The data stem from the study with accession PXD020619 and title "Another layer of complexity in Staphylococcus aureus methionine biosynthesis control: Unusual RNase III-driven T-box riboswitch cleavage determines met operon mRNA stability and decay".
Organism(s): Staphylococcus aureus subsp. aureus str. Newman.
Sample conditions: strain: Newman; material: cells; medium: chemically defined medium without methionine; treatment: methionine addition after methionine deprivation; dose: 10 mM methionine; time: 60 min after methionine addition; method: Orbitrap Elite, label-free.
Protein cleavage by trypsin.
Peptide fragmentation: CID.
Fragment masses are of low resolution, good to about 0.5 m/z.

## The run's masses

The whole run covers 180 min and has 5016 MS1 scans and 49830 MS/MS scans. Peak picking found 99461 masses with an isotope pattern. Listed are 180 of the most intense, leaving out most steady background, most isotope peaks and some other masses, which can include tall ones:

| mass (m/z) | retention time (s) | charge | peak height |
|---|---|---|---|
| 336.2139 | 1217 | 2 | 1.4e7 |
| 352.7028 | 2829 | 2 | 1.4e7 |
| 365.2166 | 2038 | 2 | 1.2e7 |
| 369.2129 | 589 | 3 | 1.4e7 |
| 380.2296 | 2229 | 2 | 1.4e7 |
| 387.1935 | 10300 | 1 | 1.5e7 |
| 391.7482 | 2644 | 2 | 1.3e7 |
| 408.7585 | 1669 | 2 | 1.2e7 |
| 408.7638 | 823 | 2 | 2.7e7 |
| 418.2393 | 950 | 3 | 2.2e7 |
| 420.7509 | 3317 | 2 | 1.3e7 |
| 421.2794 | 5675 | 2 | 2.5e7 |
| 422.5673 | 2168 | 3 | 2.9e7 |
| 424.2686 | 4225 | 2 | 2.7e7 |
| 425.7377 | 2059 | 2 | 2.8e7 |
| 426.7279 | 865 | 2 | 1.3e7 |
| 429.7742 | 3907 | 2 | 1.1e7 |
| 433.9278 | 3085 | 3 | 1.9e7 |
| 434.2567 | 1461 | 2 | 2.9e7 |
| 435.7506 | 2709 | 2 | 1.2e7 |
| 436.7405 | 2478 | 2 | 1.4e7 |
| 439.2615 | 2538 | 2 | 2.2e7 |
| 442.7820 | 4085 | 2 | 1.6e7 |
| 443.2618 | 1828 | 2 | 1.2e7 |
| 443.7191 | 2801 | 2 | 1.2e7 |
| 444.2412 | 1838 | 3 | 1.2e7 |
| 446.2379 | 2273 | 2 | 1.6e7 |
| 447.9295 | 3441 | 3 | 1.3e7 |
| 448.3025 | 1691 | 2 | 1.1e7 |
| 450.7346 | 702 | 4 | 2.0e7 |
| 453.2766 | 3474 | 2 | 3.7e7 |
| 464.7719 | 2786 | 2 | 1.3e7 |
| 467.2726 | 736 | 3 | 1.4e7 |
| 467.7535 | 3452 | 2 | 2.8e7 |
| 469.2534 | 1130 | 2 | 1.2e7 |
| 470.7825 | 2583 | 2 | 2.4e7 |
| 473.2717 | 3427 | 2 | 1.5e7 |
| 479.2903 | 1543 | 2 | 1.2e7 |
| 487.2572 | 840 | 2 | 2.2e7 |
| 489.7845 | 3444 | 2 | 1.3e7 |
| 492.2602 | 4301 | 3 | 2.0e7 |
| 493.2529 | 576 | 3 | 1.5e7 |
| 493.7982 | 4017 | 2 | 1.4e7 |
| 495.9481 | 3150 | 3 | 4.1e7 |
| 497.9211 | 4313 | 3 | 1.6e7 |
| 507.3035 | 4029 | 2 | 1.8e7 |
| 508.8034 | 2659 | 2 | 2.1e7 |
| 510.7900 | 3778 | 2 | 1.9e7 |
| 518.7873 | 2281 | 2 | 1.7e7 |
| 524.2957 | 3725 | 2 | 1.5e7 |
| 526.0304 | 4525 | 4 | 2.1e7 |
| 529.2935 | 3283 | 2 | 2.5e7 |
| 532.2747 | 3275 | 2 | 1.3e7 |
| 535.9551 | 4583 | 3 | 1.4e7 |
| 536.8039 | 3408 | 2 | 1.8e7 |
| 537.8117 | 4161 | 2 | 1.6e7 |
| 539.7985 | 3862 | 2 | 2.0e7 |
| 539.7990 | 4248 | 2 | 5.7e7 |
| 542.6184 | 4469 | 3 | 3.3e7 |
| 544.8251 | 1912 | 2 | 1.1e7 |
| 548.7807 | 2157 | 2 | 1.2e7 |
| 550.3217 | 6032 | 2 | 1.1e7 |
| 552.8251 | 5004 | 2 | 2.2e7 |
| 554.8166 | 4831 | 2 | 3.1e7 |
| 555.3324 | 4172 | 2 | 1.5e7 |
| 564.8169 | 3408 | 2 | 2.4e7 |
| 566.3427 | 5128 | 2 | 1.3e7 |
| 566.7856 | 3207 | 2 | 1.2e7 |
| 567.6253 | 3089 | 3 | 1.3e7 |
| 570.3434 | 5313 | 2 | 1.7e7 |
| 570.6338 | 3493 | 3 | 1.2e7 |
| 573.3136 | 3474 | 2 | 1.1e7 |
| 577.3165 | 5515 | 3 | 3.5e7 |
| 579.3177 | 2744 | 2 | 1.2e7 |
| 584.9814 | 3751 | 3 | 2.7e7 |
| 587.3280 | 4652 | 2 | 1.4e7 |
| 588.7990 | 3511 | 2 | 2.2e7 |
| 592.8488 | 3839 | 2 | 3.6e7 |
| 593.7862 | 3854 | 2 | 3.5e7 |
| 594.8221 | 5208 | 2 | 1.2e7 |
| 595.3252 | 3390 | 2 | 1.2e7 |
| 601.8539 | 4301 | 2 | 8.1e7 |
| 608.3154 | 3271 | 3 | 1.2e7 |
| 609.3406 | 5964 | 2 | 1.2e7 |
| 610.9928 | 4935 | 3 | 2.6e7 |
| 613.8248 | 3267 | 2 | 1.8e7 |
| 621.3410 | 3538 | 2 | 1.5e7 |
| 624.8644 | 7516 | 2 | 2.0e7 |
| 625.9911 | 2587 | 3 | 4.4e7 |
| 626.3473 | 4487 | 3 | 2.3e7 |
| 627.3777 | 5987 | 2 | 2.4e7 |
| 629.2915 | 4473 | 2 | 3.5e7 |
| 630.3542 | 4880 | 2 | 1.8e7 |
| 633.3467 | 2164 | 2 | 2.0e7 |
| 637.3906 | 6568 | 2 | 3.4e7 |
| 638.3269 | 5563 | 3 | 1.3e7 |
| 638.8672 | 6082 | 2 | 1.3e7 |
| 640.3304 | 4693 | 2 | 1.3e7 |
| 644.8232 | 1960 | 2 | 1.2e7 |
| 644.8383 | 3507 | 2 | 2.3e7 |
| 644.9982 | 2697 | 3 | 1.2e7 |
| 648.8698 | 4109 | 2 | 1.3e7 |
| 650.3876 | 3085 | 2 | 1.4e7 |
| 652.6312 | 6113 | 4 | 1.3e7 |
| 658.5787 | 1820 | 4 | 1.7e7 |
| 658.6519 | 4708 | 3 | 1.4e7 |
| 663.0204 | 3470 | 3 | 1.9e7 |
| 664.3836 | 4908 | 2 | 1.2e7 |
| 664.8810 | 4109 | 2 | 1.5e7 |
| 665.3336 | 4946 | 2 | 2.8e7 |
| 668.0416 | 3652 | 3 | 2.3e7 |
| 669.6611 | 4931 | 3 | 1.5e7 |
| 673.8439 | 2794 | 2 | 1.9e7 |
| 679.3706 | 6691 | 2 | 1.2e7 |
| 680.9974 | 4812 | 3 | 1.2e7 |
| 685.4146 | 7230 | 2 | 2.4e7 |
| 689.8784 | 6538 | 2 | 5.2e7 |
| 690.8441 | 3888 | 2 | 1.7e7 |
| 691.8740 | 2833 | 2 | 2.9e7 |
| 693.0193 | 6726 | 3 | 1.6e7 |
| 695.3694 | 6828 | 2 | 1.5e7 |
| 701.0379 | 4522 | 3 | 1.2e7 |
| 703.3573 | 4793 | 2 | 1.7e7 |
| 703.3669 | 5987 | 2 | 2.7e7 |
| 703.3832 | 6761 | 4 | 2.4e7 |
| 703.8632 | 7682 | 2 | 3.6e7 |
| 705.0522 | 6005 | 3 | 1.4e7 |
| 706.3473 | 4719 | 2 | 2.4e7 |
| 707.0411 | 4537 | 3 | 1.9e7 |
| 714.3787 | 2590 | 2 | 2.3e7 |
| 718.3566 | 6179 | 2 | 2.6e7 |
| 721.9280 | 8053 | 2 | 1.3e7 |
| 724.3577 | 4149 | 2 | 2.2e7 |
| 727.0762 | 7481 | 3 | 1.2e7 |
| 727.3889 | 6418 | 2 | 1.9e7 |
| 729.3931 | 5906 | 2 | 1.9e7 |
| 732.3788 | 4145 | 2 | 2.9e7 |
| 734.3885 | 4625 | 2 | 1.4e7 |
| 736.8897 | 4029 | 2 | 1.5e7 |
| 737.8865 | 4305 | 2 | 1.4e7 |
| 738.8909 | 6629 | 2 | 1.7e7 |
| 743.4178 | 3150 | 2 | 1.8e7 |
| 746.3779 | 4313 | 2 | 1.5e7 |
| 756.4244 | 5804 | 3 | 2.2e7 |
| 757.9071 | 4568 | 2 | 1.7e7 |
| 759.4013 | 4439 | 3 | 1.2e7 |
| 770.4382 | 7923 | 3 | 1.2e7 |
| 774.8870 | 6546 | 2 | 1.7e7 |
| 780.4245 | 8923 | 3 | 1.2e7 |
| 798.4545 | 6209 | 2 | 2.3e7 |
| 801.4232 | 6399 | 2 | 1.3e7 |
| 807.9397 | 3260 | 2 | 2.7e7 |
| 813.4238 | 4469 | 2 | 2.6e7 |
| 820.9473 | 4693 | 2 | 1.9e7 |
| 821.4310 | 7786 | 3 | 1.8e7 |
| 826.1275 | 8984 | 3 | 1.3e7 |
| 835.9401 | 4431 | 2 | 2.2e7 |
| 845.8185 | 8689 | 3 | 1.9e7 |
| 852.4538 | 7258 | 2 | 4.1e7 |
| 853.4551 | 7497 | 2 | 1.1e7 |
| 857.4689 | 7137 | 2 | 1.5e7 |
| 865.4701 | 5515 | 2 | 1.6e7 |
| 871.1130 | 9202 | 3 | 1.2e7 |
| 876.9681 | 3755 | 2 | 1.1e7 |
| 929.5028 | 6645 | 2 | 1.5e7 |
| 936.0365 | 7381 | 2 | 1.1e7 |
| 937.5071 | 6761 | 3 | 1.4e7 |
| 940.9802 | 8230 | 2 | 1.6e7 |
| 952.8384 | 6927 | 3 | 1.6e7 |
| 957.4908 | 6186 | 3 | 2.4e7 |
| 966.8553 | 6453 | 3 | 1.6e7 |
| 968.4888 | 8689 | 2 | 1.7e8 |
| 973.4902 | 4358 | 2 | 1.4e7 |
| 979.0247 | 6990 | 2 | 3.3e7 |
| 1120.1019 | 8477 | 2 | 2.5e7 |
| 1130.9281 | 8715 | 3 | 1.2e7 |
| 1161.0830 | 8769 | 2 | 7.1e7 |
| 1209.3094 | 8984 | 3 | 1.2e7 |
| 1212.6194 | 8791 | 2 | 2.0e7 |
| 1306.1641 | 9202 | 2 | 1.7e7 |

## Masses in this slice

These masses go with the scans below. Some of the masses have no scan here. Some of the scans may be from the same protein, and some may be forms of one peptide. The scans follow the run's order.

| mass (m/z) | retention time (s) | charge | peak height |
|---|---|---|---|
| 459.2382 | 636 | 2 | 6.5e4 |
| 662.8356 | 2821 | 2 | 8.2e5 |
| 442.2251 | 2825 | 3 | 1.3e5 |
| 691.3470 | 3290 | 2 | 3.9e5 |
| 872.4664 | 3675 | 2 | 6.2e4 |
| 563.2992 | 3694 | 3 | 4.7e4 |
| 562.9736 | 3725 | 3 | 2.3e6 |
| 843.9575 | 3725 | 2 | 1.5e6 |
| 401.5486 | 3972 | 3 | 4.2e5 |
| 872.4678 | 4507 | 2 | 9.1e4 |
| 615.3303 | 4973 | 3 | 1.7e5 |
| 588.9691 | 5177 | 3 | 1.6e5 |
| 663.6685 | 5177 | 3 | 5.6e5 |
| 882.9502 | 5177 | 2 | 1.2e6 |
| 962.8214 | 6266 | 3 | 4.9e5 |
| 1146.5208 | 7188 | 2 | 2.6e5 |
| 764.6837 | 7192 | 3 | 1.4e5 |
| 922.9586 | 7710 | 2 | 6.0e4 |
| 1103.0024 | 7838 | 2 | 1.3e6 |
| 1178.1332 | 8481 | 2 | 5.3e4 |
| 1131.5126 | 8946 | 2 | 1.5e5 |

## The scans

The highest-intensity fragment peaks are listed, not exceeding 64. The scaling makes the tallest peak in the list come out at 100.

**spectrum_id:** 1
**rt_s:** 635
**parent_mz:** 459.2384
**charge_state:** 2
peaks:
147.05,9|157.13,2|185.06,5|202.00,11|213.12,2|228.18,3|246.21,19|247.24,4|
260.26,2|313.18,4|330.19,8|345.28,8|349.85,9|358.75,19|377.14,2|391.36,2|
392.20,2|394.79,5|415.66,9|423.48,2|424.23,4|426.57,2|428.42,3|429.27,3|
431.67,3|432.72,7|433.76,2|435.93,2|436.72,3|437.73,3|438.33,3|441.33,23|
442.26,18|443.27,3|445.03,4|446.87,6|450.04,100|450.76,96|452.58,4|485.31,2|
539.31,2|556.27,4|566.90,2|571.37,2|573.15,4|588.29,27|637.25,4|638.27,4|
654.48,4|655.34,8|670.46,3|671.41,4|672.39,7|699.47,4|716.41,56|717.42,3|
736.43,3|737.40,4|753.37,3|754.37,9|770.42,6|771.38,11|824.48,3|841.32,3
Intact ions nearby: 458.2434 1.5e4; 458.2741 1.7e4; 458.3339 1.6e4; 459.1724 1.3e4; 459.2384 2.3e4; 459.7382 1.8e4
Likeliest peptide: SNQQDVVK
Match probability: 0.99
Lower-ranked matches: none close
Peak annotations:
- 147.05: y1
- 185.06: b2-NH3
- 202.00: b2
- 228.18: y2-H2O
- 246.21: y2
- 313.18: b3-NH3
- 330.19: b3
- 345.28: y3
- 349.85: y6-H2O²⁺
- 358.75: y6²⁺
- 415.66: y7²⁺
- 441.33: b4-NH3
- 450.04: parent-H2O²⁺
- 556.27: b5-NH3
- 571.37: y5-NH3
- 573.15: b5
- 588.29: y5
- 655.34: b6-NH3
- 672.39: b6
- 699.47: y6-NH3
- 716.41: y6
- 717.42: y6+i
- 753.37: b7-H2O
- 754.37: b7-NH3
- 771.38: b7

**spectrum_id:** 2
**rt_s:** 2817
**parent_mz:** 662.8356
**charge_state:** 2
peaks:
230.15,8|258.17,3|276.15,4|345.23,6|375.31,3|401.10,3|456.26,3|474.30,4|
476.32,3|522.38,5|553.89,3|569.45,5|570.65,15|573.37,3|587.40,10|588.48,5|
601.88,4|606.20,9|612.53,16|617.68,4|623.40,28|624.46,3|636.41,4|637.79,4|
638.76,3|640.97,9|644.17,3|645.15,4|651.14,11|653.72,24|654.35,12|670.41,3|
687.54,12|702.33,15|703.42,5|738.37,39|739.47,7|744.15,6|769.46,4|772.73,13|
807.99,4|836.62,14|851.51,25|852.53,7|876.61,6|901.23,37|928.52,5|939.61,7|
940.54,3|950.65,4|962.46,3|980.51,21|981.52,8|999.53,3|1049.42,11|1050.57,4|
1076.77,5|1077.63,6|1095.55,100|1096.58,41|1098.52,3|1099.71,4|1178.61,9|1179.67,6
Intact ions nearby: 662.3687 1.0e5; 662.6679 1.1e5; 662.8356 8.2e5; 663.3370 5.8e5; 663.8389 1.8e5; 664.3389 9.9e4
Likeliest peptide: TKDEIDTFVEK
Match probability: 0.99
Lower-ranked matches: none close
Peak annotations:
- 230.15: b2
- 258.17: y2-H2O
- 276.15: y2
- 345.23: b3
- 375.31: y3
- 456.26: b4-H2O
- 474.30: b4
- 522.38: y4
- 569.45: b5-H2O
- 587.40: b5
- 588.48: b5+i
- 612.53: y10²⁺
- 623.40: y5
- 624.46: y5+i
- 653.72: parent-H2O²⁺
- 702.33: b6
- 703.42: b6+i
- 738.37: y6
- 739.47: y6+i
- 851.51: y7
- 852.53: y7+i
- 962.46: y8-H2O
- 980.51: y8
- 981.52: y8+i
- 1049.42: b9
- 1050.57: b9+i
- 1095.55: y9
- 1096.58: y9+i
- 1178.61: b10
- 1179.67: b10+i

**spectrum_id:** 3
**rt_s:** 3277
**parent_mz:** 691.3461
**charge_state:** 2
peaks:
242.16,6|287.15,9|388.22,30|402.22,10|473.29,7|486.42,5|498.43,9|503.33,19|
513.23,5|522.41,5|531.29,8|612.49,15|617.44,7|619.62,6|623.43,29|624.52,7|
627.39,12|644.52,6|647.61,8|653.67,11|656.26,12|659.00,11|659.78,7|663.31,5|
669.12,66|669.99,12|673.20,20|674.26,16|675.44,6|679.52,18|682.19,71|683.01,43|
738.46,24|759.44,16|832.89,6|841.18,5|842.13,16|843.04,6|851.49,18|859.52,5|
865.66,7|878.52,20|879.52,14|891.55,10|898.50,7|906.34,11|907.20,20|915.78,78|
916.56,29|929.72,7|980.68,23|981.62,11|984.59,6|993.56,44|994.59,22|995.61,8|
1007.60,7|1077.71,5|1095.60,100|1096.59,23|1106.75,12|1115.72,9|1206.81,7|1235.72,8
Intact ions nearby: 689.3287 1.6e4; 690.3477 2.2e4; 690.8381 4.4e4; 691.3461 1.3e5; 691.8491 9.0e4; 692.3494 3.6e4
Against scan 2, this peptide measures about 57.02 Da heavier. Shared peaks include that scan's y4, y5, y6, y7, y8, y9 and y10²⁺. Moved by the same mass: that scan's b2 to 287.15, b3 to 402.22, b4 to 531.29, b5 to 644.52, b6 to 759.44.
Likeliest peptide: (+57.02)-TKDEIDTFVEK
Match probability: 0.75
Lower-ranked matches: TK(+57.02)DEIDTFVEK, probability 0.05
Same sequence; the site is what is uncertain.
Peak annotations (first sequence):
- 287.15: b2
- 402.22: b3
- 503.33: a4
- 513.23: b4-H2O
- 522.41: y4
- 531.29: b4
- 612.49: y10²⁺
- 623.43: y5
- 624.52: y5+i
- 627.39: b5-NH3
- 644.52: b5
- 682.19: parent-H2O²⁺
- 738.46: y6
- 759.44: b6
- 851.49: y7
- 980.68: y8
- 981.62: y8+i
- 1007.60: b8
- 1077.71: y9-H2O
- 1095.60: y9
- 1096.59: y9+i
- 1106.75: b9
- 1206.81: y10-NH3
- 1235.72: b10

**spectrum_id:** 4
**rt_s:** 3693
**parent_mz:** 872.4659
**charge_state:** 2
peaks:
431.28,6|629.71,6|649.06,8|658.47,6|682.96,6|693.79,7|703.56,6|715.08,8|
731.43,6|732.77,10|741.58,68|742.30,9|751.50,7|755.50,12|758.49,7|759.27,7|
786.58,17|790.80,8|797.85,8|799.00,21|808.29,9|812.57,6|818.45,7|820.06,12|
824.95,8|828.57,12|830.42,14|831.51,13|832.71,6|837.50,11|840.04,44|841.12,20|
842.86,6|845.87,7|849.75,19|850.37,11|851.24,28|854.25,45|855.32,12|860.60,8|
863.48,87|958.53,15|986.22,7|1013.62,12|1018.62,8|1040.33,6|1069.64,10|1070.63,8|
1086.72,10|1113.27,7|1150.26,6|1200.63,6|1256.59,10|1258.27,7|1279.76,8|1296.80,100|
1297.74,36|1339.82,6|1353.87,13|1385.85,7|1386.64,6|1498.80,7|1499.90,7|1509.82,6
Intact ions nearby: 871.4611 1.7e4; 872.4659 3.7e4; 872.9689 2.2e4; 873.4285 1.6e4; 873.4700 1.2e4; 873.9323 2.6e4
Likeliest peptide: FDK(+57.02)PIQQVNEELVK
Match probability: 0.65
Lower-ranked matches: (+57.02)-FDKPIQQVNEELVK, probability 0.05
Same sequence; the site is what is uncertain.
Peak annotations (first sequence):
- 431.28: b3-NH3
- 649.06: y11²⁺
- 658.47: b5
- 731.43: y6
- 741.58: y12²⁺
- 758.49: a6
- 786.58: b6
- 799.00: y13²⁺
- 812.57: y7-H2O
- 830.42: y7
- 863.48: parent-H2O²⁺
- 958.53: y8
- 1013.62: b8
- 1069.64: y9-NH3
- 1086.72: y9
- 1256.59: b10
- 1279.76: y11-NH3
- 1296.80: y11
- 1297.74: y11+i
- 1385.85: b11
- 1498.80: b12
- 1499.90: b12+i

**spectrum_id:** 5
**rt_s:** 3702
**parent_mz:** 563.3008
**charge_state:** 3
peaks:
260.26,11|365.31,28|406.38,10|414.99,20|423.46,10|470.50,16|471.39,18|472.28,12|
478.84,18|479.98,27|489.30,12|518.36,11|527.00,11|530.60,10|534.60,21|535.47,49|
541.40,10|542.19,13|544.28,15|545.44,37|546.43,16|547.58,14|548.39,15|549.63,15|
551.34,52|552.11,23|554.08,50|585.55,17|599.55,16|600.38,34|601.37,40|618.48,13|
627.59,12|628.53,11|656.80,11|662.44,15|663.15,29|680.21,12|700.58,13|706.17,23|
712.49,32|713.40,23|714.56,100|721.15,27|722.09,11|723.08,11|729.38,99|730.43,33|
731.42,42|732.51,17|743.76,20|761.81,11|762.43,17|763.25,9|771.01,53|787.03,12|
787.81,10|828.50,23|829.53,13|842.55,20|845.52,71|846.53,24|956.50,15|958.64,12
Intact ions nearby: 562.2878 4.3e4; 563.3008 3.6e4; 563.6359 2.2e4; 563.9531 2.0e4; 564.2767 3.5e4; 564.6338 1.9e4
Likeliest peptide: no reliable match

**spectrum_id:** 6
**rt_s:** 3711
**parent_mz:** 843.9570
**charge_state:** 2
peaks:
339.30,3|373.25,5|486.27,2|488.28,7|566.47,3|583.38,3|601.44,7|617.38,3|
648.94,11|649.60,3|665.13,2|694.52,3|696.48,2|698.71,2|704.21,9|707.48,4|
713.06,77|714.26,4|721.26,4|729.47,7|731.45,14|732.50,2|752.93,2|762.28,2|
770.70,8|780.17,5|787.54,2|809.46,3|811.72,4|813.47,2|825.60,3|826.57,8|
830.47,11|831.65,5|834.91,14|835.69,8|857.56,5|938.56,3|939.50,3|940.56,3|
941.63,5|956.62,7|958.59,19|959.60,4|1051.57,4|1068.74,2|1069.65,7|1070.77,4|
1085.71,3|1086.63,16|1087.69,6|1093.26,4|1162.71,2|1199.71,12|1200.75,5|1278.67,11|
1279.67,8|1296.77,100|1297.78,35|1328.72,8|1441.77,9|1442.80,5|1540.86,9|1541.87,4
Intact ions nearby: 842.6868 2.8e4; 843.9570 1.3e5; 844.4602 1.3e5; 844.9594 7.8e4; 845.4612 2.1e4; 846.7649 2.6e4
Likeliest peptide: FDKPIQQVNEELVK
Match probability: 0.99
Lower-ranked matches: none close
Peak annotations:
- 373.25: b3-H2O
- 583.38: b5-H2O
- 601.44: b5
- 617.38: y5
- 648.94: y11²⁺
- 704.21: y12-H2O²⁺
- 713.06: y12²⁺
- 729.47: b6
- 731.45: y6
- 732.50: y6+i
- 770.70: y13²⁺
- 813.47: y7-NH3
- 830.47: y7
- 831.65: y7+i
- 834.91: parent-H2O²⁺
- 857.56: b7
- 938.56: b8-H2O
- 939.50: b8-NH3
- 941.63: y8-NH3
- 956.62: b8
- 958.59: y8
- 959.60: y8+i
- 1069.65: y9-NH3
- 1070.77: y9-NH3+i
- 1086.63: y9
- 1087.69: y9+i
- 1199.71: y10
- 1200.75: y10+i
- 1278.67: y11-H2O
- 1296.77: y11
- 1297.78: y11+i
- 1328.72: b11
- 1441.77: b12
- 1442.80: b12+i
- 1540.86: b13
- 1541.87: b13+i

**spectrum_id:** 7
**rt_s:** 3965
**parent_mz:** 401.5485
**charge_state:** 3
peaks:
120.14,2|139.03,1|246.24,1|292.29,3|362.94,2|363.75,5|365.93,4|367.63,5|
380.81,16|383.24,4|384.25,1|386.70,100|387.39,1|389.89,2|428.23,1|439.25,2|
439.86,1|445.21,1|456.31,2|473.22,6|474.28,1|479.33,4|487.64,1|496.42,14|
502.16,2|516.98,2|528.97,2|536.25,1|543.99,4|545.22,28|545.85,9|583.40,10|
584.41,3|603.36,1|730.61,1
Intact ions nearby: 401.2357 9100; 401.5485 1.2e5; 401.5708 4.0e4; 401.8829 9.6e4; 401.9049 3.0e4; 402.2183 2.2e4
Likeliest peptide: (+57.02)-GPNFFSLHVK
Match probability: 0.85
Lower-ranked matches: none close
Peak annotations:
- 120.14: imm. F
- 292.29: y5²⁺
- 363.75: y9³⁺
- 365.93: y6²⁺
- 383.24: y3
- 384.25: y3+i
- 439.25: y7²⁺
- 456.31: b4-NH3
- 473.22: b4
- 474.28: b4+i
- 496.42: y4 or y8²⁺
- 528.97: b9²⁺
- 545.22: y9²⁺
- 583.40: y5
- 584.41: y5+i

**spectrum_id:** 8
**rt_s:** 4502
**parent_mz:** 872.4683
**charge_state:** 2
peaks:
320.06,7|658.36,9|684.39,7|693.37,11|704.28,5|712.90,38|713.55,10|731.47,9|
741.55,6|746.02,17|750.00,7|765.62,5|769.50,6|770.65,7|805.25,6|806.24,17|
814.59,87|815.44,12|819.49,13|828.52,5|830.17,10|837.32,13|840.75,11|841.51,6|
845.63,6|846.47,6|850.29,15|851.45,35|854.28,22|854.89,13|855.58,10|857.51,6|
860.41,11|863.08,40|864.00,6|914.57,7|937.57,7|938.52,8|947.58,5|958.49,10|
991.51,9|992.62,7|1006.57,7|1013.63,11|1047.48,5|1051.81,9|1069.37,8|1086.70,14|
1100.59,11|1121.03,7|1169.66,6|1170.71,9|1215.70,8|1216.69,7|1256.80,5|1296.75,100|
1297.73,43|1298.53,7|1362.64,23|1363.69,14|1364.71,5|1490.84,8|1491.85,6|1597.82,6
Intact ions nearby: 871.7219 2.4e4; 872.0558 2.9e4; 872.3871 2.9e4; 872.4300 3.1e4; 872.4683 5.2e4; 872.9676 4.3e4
Compared with scan 6, the neutral mass is about 57.02 Da heavier. Recurring here: scan 6's y6, y8, y9, y11, y12²⁺ and y13²⁺. Shifted by that mass: that scan's b5 to 658.36, b7 to 914.57, b8 to 1013.63, b13 to 1597.82.
Likeliest peptide: (+57.02)-FDKPIQQVNEELVK
Match probability: 0.70
Lower-ranked matches: none close
Peak annotations:
- 320.06: b2
- 658.36: b5
- 693.37: b11²⁺
- 712.90: y12²⁺
- 731.47: y6
- 769.50: b6-NH3
- 770.65: y13²⁺
- 863.08: parent-H2O²⁺
- 914.57: b7
- 958.49: y8
- 1013.63: b8
- 1086.70: y9
- 1256.80: b10
- 1296.75: y11
- 1297.73: y11+i
- 1597.82: b13

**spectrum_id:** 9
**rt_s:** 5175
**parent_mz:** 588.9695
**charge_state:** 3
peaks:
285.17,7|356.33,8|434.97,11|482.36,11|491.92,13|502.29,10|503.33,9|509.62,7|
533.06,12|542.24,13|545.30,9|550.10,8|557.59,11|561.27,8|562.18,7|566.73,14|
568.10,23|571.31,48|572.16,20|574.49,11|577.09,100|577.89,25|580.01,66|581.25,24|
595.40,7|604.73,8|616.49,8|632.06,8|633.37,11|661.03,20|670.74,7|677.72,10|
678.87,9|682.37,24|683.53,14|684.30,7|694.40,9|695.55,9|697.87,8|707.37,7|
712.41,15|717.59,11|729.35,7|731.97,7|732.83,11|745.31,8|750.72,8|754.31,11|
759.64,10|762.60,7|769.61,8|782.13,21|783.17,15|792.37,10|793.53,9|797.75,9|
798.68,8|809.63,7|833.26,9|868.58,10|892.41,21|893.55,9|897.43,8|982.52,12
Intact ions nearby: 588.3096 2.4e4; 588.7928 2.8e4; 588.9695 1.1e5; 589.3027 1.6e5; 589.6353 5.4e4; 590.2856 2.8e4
Likeliest peptide: ELNQQVANWTVAYTK
Match probability: 0.99
Lower-ranked matches: none close
Peak annotations:
- 434.97: y7²⁺
- 482.36: y4
- 491.92: y8²⁺
- 542.24: b9²⁺
- 577.09: y10²⁺
- 595.40: b5-H2O
- 682.37: y6
- 683.53: y6+i
- 694.40: b6-H2O
- 712.41: b6
- 759.64: b13²⁺
- 868.58: y7
- 897.43: b8
- 982.52: y8

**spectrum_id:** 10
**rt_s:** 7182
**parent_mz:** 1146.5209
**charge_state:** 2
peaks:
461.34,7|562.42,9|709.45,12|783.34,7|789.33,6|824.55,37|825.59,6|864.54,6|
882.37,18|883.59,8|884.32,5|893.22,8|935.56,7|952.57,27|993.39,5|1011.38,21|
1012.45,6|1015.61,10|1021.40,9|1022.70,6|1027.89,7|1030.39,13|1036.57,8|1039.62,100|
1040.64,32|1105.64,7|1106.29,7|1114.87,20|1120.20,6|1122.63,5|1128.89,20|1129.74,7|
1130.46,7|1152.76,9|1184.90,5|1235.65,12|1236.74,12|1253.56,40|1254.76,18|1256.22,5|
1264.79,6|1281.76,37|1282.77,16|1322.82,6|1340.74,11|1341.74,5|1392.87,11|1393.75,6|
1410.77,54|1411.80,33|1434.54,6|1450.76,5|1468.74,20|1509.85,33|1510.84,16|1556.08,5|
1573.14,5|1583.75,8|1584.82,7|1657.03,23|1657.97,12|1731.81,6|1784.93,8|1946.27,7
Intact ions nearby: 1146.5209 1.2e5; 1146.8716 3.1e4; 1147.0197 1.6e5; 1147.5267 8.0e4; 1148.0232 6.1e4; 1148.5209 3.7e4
Likeliest peptide: GYSAEQM(+15.99)VEELSQDFTNISK
Match probability: 0.99
Lower-ranked matches: none close
Peak annotations:
- 461.34: y4
- 562.42: y5
- 709.45: y6
- 783.34: b7
- 824.55: y7
- 825.59: y7+i
- 864.54: b8-H2O
- 882.37: b8
- 893.22: y15²⁺
- 935.56: y8-NH3
- 952.57: y8
- 1011.38: b9
- 1012.45: b9+i
- 1022.70: y9-NH3
- 1036.57: y18²⁺
- 1039.62: y9
- 1040.64: y9+i
- 1122.63: b10-H2O
- 1152.76: y10
- 1235.65: b11-H2O
- 1236.74: b11-H2O+i
- 1253.56: b11
- 1254.76: b11+i
- 1264.79: y11-NH3
- 1281.76: y11
- 1282.77: y11+i
- 1340.74: b12
- 1341.74: b12+i
- 1392.87: y12-H2O
- 1410.77: y12
- 1411.80: y12+i
- 1450.76: b13-H2O
- 1468.74: b13
- 1509.85: y13
- 1510.84: y13+i
- 1583.75: b14
- 1584.82: b14+i
- 1657.03: y14
- 1657.97: y14+i
- 1784.93: y15

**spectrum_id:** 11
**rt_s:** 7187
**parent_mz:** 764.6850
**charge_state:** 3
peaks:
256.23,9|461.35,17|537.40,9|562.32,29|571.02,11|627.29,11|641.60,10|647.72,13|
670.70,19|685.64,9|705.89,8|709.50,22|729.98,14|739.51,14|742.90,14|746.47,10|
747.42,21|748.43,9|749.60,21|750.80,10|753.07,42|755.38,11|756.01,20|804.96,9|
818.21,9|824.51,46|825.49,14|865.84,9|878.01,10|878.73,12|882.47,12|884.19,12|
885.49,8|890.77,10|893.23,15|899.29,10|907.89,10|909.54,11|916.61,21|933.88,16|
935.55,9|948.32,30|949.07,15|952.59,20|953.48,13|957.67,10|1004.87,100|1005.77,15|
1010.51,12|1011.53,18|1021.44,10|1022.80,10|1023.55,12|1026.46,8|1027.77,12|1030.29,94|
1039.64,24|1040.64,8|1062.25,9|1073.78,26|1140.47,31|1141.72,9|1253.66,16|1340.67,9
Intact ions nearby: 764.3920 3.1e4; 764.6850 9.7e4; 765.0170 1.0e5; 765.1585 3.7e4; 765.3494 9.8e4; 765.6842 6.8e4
Same neutral mass as scan 10, in a different charge state and at about the same time. Shared peaks include scan 10's b12, y4, y5, y6, y7, y8, y9 and y15²⁺.
Likeliest peptide: GYSAEQM(+15.99)VEELSQDFTNISK
Match probability: 0.99
Lower-ranked matches: none close
Peak annotations:
- 461.35: y4
- 562.32: y5
- 571.02: b10²⁺
- 627.29: b11²⁺
- 641.60: y11²⁺
- 705.89: y12²⁺
- 709.50: y6
- 755.38: y13²⁺ or a7
- 824.51: y7
- 825.49: y7+i
- 882.47: b8
- 893.23: y15²⁺
- 916.61: b16²⁺
- 935.55: y8-NH3
- 952.59: y8
- 953.48: y8+i
- 957.67: y16²⁺
- 1011.53: b9
- 1030.29: b18²⁺
- 1039.64: y9
- 1040.64: y9+i
- 1073.78: b19²⁺
- 1140.47: b10
- 1253.66: b11
- 1340.67: b12

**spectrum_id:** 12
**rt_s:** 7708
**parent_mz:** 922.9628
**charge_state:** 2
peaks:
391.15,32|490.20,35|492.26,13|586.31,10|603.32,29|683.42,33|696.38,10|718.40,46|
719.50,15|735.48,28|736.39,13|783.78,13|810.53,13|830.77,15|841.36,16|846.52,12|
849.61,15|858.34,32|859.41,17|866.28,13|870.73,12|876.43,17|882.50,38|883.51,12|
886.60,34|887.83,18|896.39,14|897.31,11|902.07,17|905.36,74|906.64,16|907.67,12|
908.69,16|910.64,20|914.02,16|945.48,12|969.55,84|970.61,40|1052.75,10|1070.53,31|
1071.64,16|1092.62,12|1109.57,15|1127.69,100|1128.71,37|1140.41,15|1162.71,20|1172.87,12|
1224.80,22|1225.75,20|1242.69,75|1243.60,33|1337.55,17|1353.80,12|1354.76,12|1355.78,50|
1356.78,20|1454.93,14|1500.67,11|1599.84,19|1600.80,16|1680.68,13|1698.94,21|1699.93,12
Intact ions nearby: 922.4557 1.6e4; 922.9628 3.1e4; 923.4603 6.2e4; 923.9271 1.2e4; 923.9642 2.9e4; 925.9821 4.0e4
Likeliest peptide: (+57.02)-GFEVLDGTSFNEFVVK
Match probability: 0.80
Lower-ranked matches: none close
Peak annotations:
- 391.15: b3
- 490.20: b4
- 492.26: y4
- 603.32: b5
- 718.40: b6
- 719.50: b6+i
- 735.48: y6
- 736.39: y6+i
- 866.28: y15²⁺
- 876.43: b8
- 882.50: y7
- 883.51: y7+i
- 914.02: parent-H2O²⁺
- 945.48: b9-H2O
- 969.55: y8
- 970.61: y8+i
- 1070.53: y9
- 1071.64: y9+i
- 1092.62: b10-H2O
- 1127.69: y10
- 1128.71: y10+i
- 1242.69: y11
- 1243.60: y11+i
- 1353.80: b12
- 1354.76: b12+i
- 1355.78: y12
- 1356.78: y12+i
- 1454.93: y13
- 1500.67: b13
- 1599.84: b14
- 1600.80: b14+i
- 1698.94: b15
- 1699.93: b15+i

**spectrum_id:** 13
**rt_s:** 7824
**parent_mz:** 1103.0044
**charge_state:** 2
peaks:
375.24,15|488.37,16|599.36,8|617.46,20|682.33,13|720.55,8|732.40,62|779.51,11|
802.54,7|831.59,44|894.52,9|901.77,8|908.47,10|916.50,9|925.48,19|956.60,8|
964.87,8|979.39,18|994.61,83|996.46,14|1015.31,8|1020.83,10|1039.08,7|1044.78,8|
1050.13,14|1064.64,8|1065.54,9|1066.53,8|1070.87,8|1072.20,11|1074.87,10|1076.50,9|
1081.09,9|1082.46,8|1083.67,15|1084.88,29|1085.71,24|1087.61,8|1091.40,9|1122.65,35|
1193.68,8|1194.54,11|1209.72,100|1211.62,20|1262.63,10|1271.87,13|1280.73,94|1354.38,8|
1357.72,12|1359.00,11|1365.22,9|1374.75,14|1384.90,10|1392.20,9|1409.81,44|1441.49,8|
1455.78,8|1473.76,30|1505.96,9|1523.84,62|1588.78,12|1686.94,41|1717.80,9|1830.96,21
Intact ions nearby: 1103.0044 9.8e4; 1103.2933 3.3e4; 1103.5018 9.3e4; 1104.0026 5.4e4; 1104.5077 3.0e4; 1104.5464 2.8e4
Likeliest peptide: FEELYNEASQYVDELAER
Match probability: 0.99
Lower-ranked matches: none close
Peak annotations:
- 375.24: y3
- 488.37: y4
- 599.36: y5-H2O
- 617.46: y5
- 682.33: b5
- 732.40: y6
- 779.51: b6-NH3
- 831.59: y7
- 908.47: b7-NH3
- 925.48: b7
- 979.39: b8-NH3
- 994.61: y8
- 996.46: b8
- 1065.54: b9-H2O
- 1083.67: b9
- 1122.65: y9
- 1193.68: b10-H2O
- 1194.54: b10-NH3
- 1209.72: y10
- 1211.62: b10
- 1262.63: y11-H2O
- 1280.73: y11
- 1357.72: b11-NH3
- 1374.75: b11
- 1409.81: y12
- 1455.78: b12-H2O
- 1473.76: b12
- 1523.84: y13
- 1588.78: b13
- 1686.94: y14
- 1717.80: b14
- 1830.96: b15

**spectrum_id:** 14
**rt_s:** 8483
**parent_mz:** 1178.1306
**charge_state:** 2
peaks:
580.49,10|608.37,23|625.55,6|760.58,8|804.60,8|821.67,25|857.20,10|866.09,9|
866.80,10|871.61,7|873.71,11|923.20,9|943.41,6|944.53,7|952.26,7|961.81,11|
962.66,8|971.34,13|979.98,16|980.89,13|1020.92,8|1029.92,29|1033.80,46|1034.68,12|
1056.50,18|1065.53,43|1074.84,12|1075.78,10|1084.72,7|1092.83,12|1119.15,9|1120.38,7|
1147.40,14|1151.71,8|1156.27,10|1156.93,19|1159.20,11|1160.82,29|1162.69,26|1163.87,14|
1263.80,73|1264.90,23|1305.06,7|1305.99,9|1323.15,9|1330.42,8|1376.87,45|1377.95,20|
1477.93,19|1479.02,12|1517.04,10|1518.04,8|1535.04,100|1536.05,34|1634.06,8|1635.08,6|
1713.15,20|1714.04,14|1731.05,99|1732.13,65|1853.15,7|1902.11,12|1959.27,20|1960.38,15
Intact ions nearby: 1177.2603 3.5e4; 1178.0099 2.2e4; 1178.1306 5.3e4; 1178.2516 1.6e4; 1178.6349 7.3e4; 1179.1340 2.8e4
Likeliest peptide: ILAVGGNPVGTLTEC(+57.02)LE(+57.02)QSIVK
Match probability: 0.45
Lower-ranked matches: ILAVGGNPVGTLTEC(+57.02)LEQSIVK(+57.02), probability 0.20
Same sequence; the site is what is uncertain.
Peak annotations (first sequence):
- 608.37: b7-NH3
- 625.55: b7
- 760.58: y6
- 804.60: b9-NH3
- 821.67: b9
- 857.20: y15-H2O²⁺
- 866.09: y15²⁺
- 873.71: y7
- 923.20: y16²⁺
- 961.81: b11-H2O
- 971.34: y18-H2O²⁺
- 1020.92: y19-H2O²⁺
- 1029.92: y19²⁺
- 1033.80: y8
- 1034.68: y8+i
- 1065.53: y20²⁺
- 1074.84: b12-H2O
- 1092.83: b12
- 1162.69: y9
- 1163.87: y9+i
- 1263.80: y10
- 1264.90: y10+i
- 1305.06: b14-H2O
- 1376.87: y11
- 1377.95: y11+i
- 1477.93: y12
- 1479.02: y12+i
- 1535.04: y13
- 1536.05: y13+i
- 1634.06: y14
- 1635.08: y14+i
- 1713.15: y15-H2O
- 1731.05: y15
- 1732.13: y15+i
- 1902.11: y17
- 1959.27: y18
- 1960.38: y18+i

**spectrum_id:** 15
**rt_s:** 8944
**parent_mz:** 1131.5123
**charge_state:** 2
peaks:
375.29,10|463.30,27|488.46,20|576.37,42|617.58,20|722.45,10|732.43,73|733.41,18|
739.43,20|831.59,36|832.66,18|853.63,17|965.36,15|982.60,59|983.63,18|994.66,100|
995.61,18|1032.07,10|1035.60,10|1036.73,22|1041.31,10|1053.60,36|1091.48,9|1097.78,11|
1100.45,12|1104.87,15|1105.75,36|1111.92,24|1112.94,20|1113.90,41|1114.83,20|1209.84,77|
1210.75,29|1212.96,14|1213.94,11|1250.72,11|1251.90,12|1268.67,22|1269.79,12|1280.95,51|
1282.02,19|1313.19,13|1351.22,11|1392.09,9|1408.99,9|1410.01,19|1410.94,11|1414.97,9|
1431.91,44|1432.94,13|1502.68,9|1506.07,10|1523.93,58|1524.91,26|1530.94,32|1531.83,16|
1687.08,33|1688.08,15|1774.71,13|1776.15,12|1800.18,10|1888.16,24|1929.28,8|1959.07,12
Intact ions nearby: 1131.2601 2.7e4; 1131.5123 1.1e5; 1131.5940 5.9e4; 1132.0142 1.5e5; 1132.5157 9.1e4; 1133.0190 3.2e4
Compared with scan 13, the neutral mass is about 57.02 Da heavier. Shared peaks include scan 13's y6, y7, y8, y10, y11, y12, y13 and y14. Moved by the same mass: scan 13's b5 to 739.43, b7 to 982.60, b8 to 1053.60, b10 to 1268.67, b11 to 1431.91.
Likeliest peptide: (+57.02)-FEELYNEASQYVDELAER
Match probability: 0.70
Lower-ranked matches: none close
Peak annotations:
- 375.29: y3
- 463.30: b3
- 488.46: y4
- 576.37: b4
- 617.58: y5
- 732.43: y6
- 733.41: y6+i
- 739.43: b5
- 831.59: y7
- 832.66: y7+i
- 853.63: b6
- 965.36: y16²⁺ or b7-NH3
- 982.60: b7
- 983.63: b7+i
- 994.66: y8
- 995.61: y8+i
- 1035.60: b8-H2O
- 1036.73: b8-NH3
- 1053.60: b8
- 1209.84: y10
- 1210.75: y10+i
- 1250.72: b10-H2O
- 1268.67: b10
- 1269.79: b10+i
- 1280.95: y11
- 1282.02: y11+i
- 1410.01: y12
- 1410.94: y12+i
- 1431.91: b11
- 1432.94: b11+i
- 1523.93: y13
- 1524.91: y13+i
- 1530.94: b12
- 1531.83: b12+i
- 1687.08: y14
- 1688.08: y14+i
- 1774.71: b14
- 1800.18: y15
- 1888.16: b15
- 1929.28: y16
- 1959.07: b16

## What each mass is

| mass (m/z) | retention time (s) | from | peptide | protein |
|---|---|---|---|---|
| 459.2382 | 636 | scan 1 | SNQQDVVK | Ferritin/DPS domain-containing protein (A0A0H3KI14) |
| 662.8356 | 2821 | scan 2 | TKDEIDTFVEK | gcvPA |
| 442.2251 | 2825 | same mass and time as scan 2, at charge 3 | TKDEIDTFVEK | gcvPA |
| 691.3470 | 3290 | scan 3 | (+57.02)-TKDEIDTFVEK (uncertain) | gcvPA, if the peptide is right |
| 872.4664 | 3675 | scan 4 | FDK(+57.02)PIQQVNEELVK (uncertain) | gcvPA, if the peptide is right |
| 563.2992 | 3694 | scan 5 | unknown | - |
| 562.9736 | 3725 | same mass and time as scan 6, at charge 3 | FDKPIQQVNEELVK | gcvPA |
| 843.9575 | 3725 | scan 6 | FDKPIQQVNEELVK | gcvPA |
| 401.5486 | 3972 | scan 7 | (+57.02)-GPNFFSLHVK | Ferritin/DPS domain-containing protein (A0A0H3KI14) |
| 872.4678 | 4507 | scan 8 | (+57.02)-FDKPIQQVNEELVK (uncertain) | gcvPA, if the peptide is right |
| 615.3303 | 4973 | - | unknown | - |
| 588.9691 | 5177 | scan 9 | ELNQQVANWTVAYTK | Ferritin/DPS domain-containing protein (A0A0H3KI14) |
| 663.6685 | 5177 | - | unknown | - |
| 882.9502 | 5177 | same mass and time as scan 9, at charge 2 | ELNQQVANWTVAYTK | Ferritin/DPS domain-containing protein (A0A0H3KI14) |
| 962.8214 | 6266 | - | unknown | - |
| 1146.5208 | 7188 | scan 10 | GYSAEQM(+15.99)VEELSQDFTNISK | Ferritin/DPS domain-containing protein (A0A0H3KI14) |
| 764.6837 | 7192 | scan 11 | GYSAEQM(+15.99)VEELSQDFTNISK | Ferritin/DPS domain-containing protein (A0A0H3KI14) |
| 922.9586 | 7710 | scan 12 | (+57.02)-GFEVLDGTSFNEFVVK (uncertain) | gcvPA, if the peptide is right |
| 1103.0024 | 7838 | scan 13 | FEELYNEASQYVDELAER | Ferritin/DPS domain-containing protein (A0A0H3KI14) |
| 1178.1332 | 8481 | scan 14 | ILAVGGNPVGTLTEC(+57.02)LE(+57.02)QSIVK (only a guess) | Ferritin/DPS domain-containing protein (A0A0H3KI14), if the peptide is right |
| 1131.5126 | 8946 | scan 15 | (+57.02)-FEELYNEASQYVDELAER (uncertain) | Ferritin/DPS domain-containing protein (A0A0H3KI14), if the peptide is right |

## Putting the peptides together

- Scans 1, 7, 9, 10, 11 and 13: 5 peptides of Ferritin/DPS domain-containing protein (NWMN_2043, A0A0H3KI14). These scans cover residues 2-24, 34-61 and 88-107 of its 147 residues. Scans 14 and 15 may belong here too.
- Scans 2 and 6: 2 peptides of Probable glycine dehydrogenase (decarboxylating) subunit 1 (gcvPA, P64217). These scans cover residues 390-403 and 432-442 of its 448 residues. Scans 3, 4, 8 and 12 may belong here too.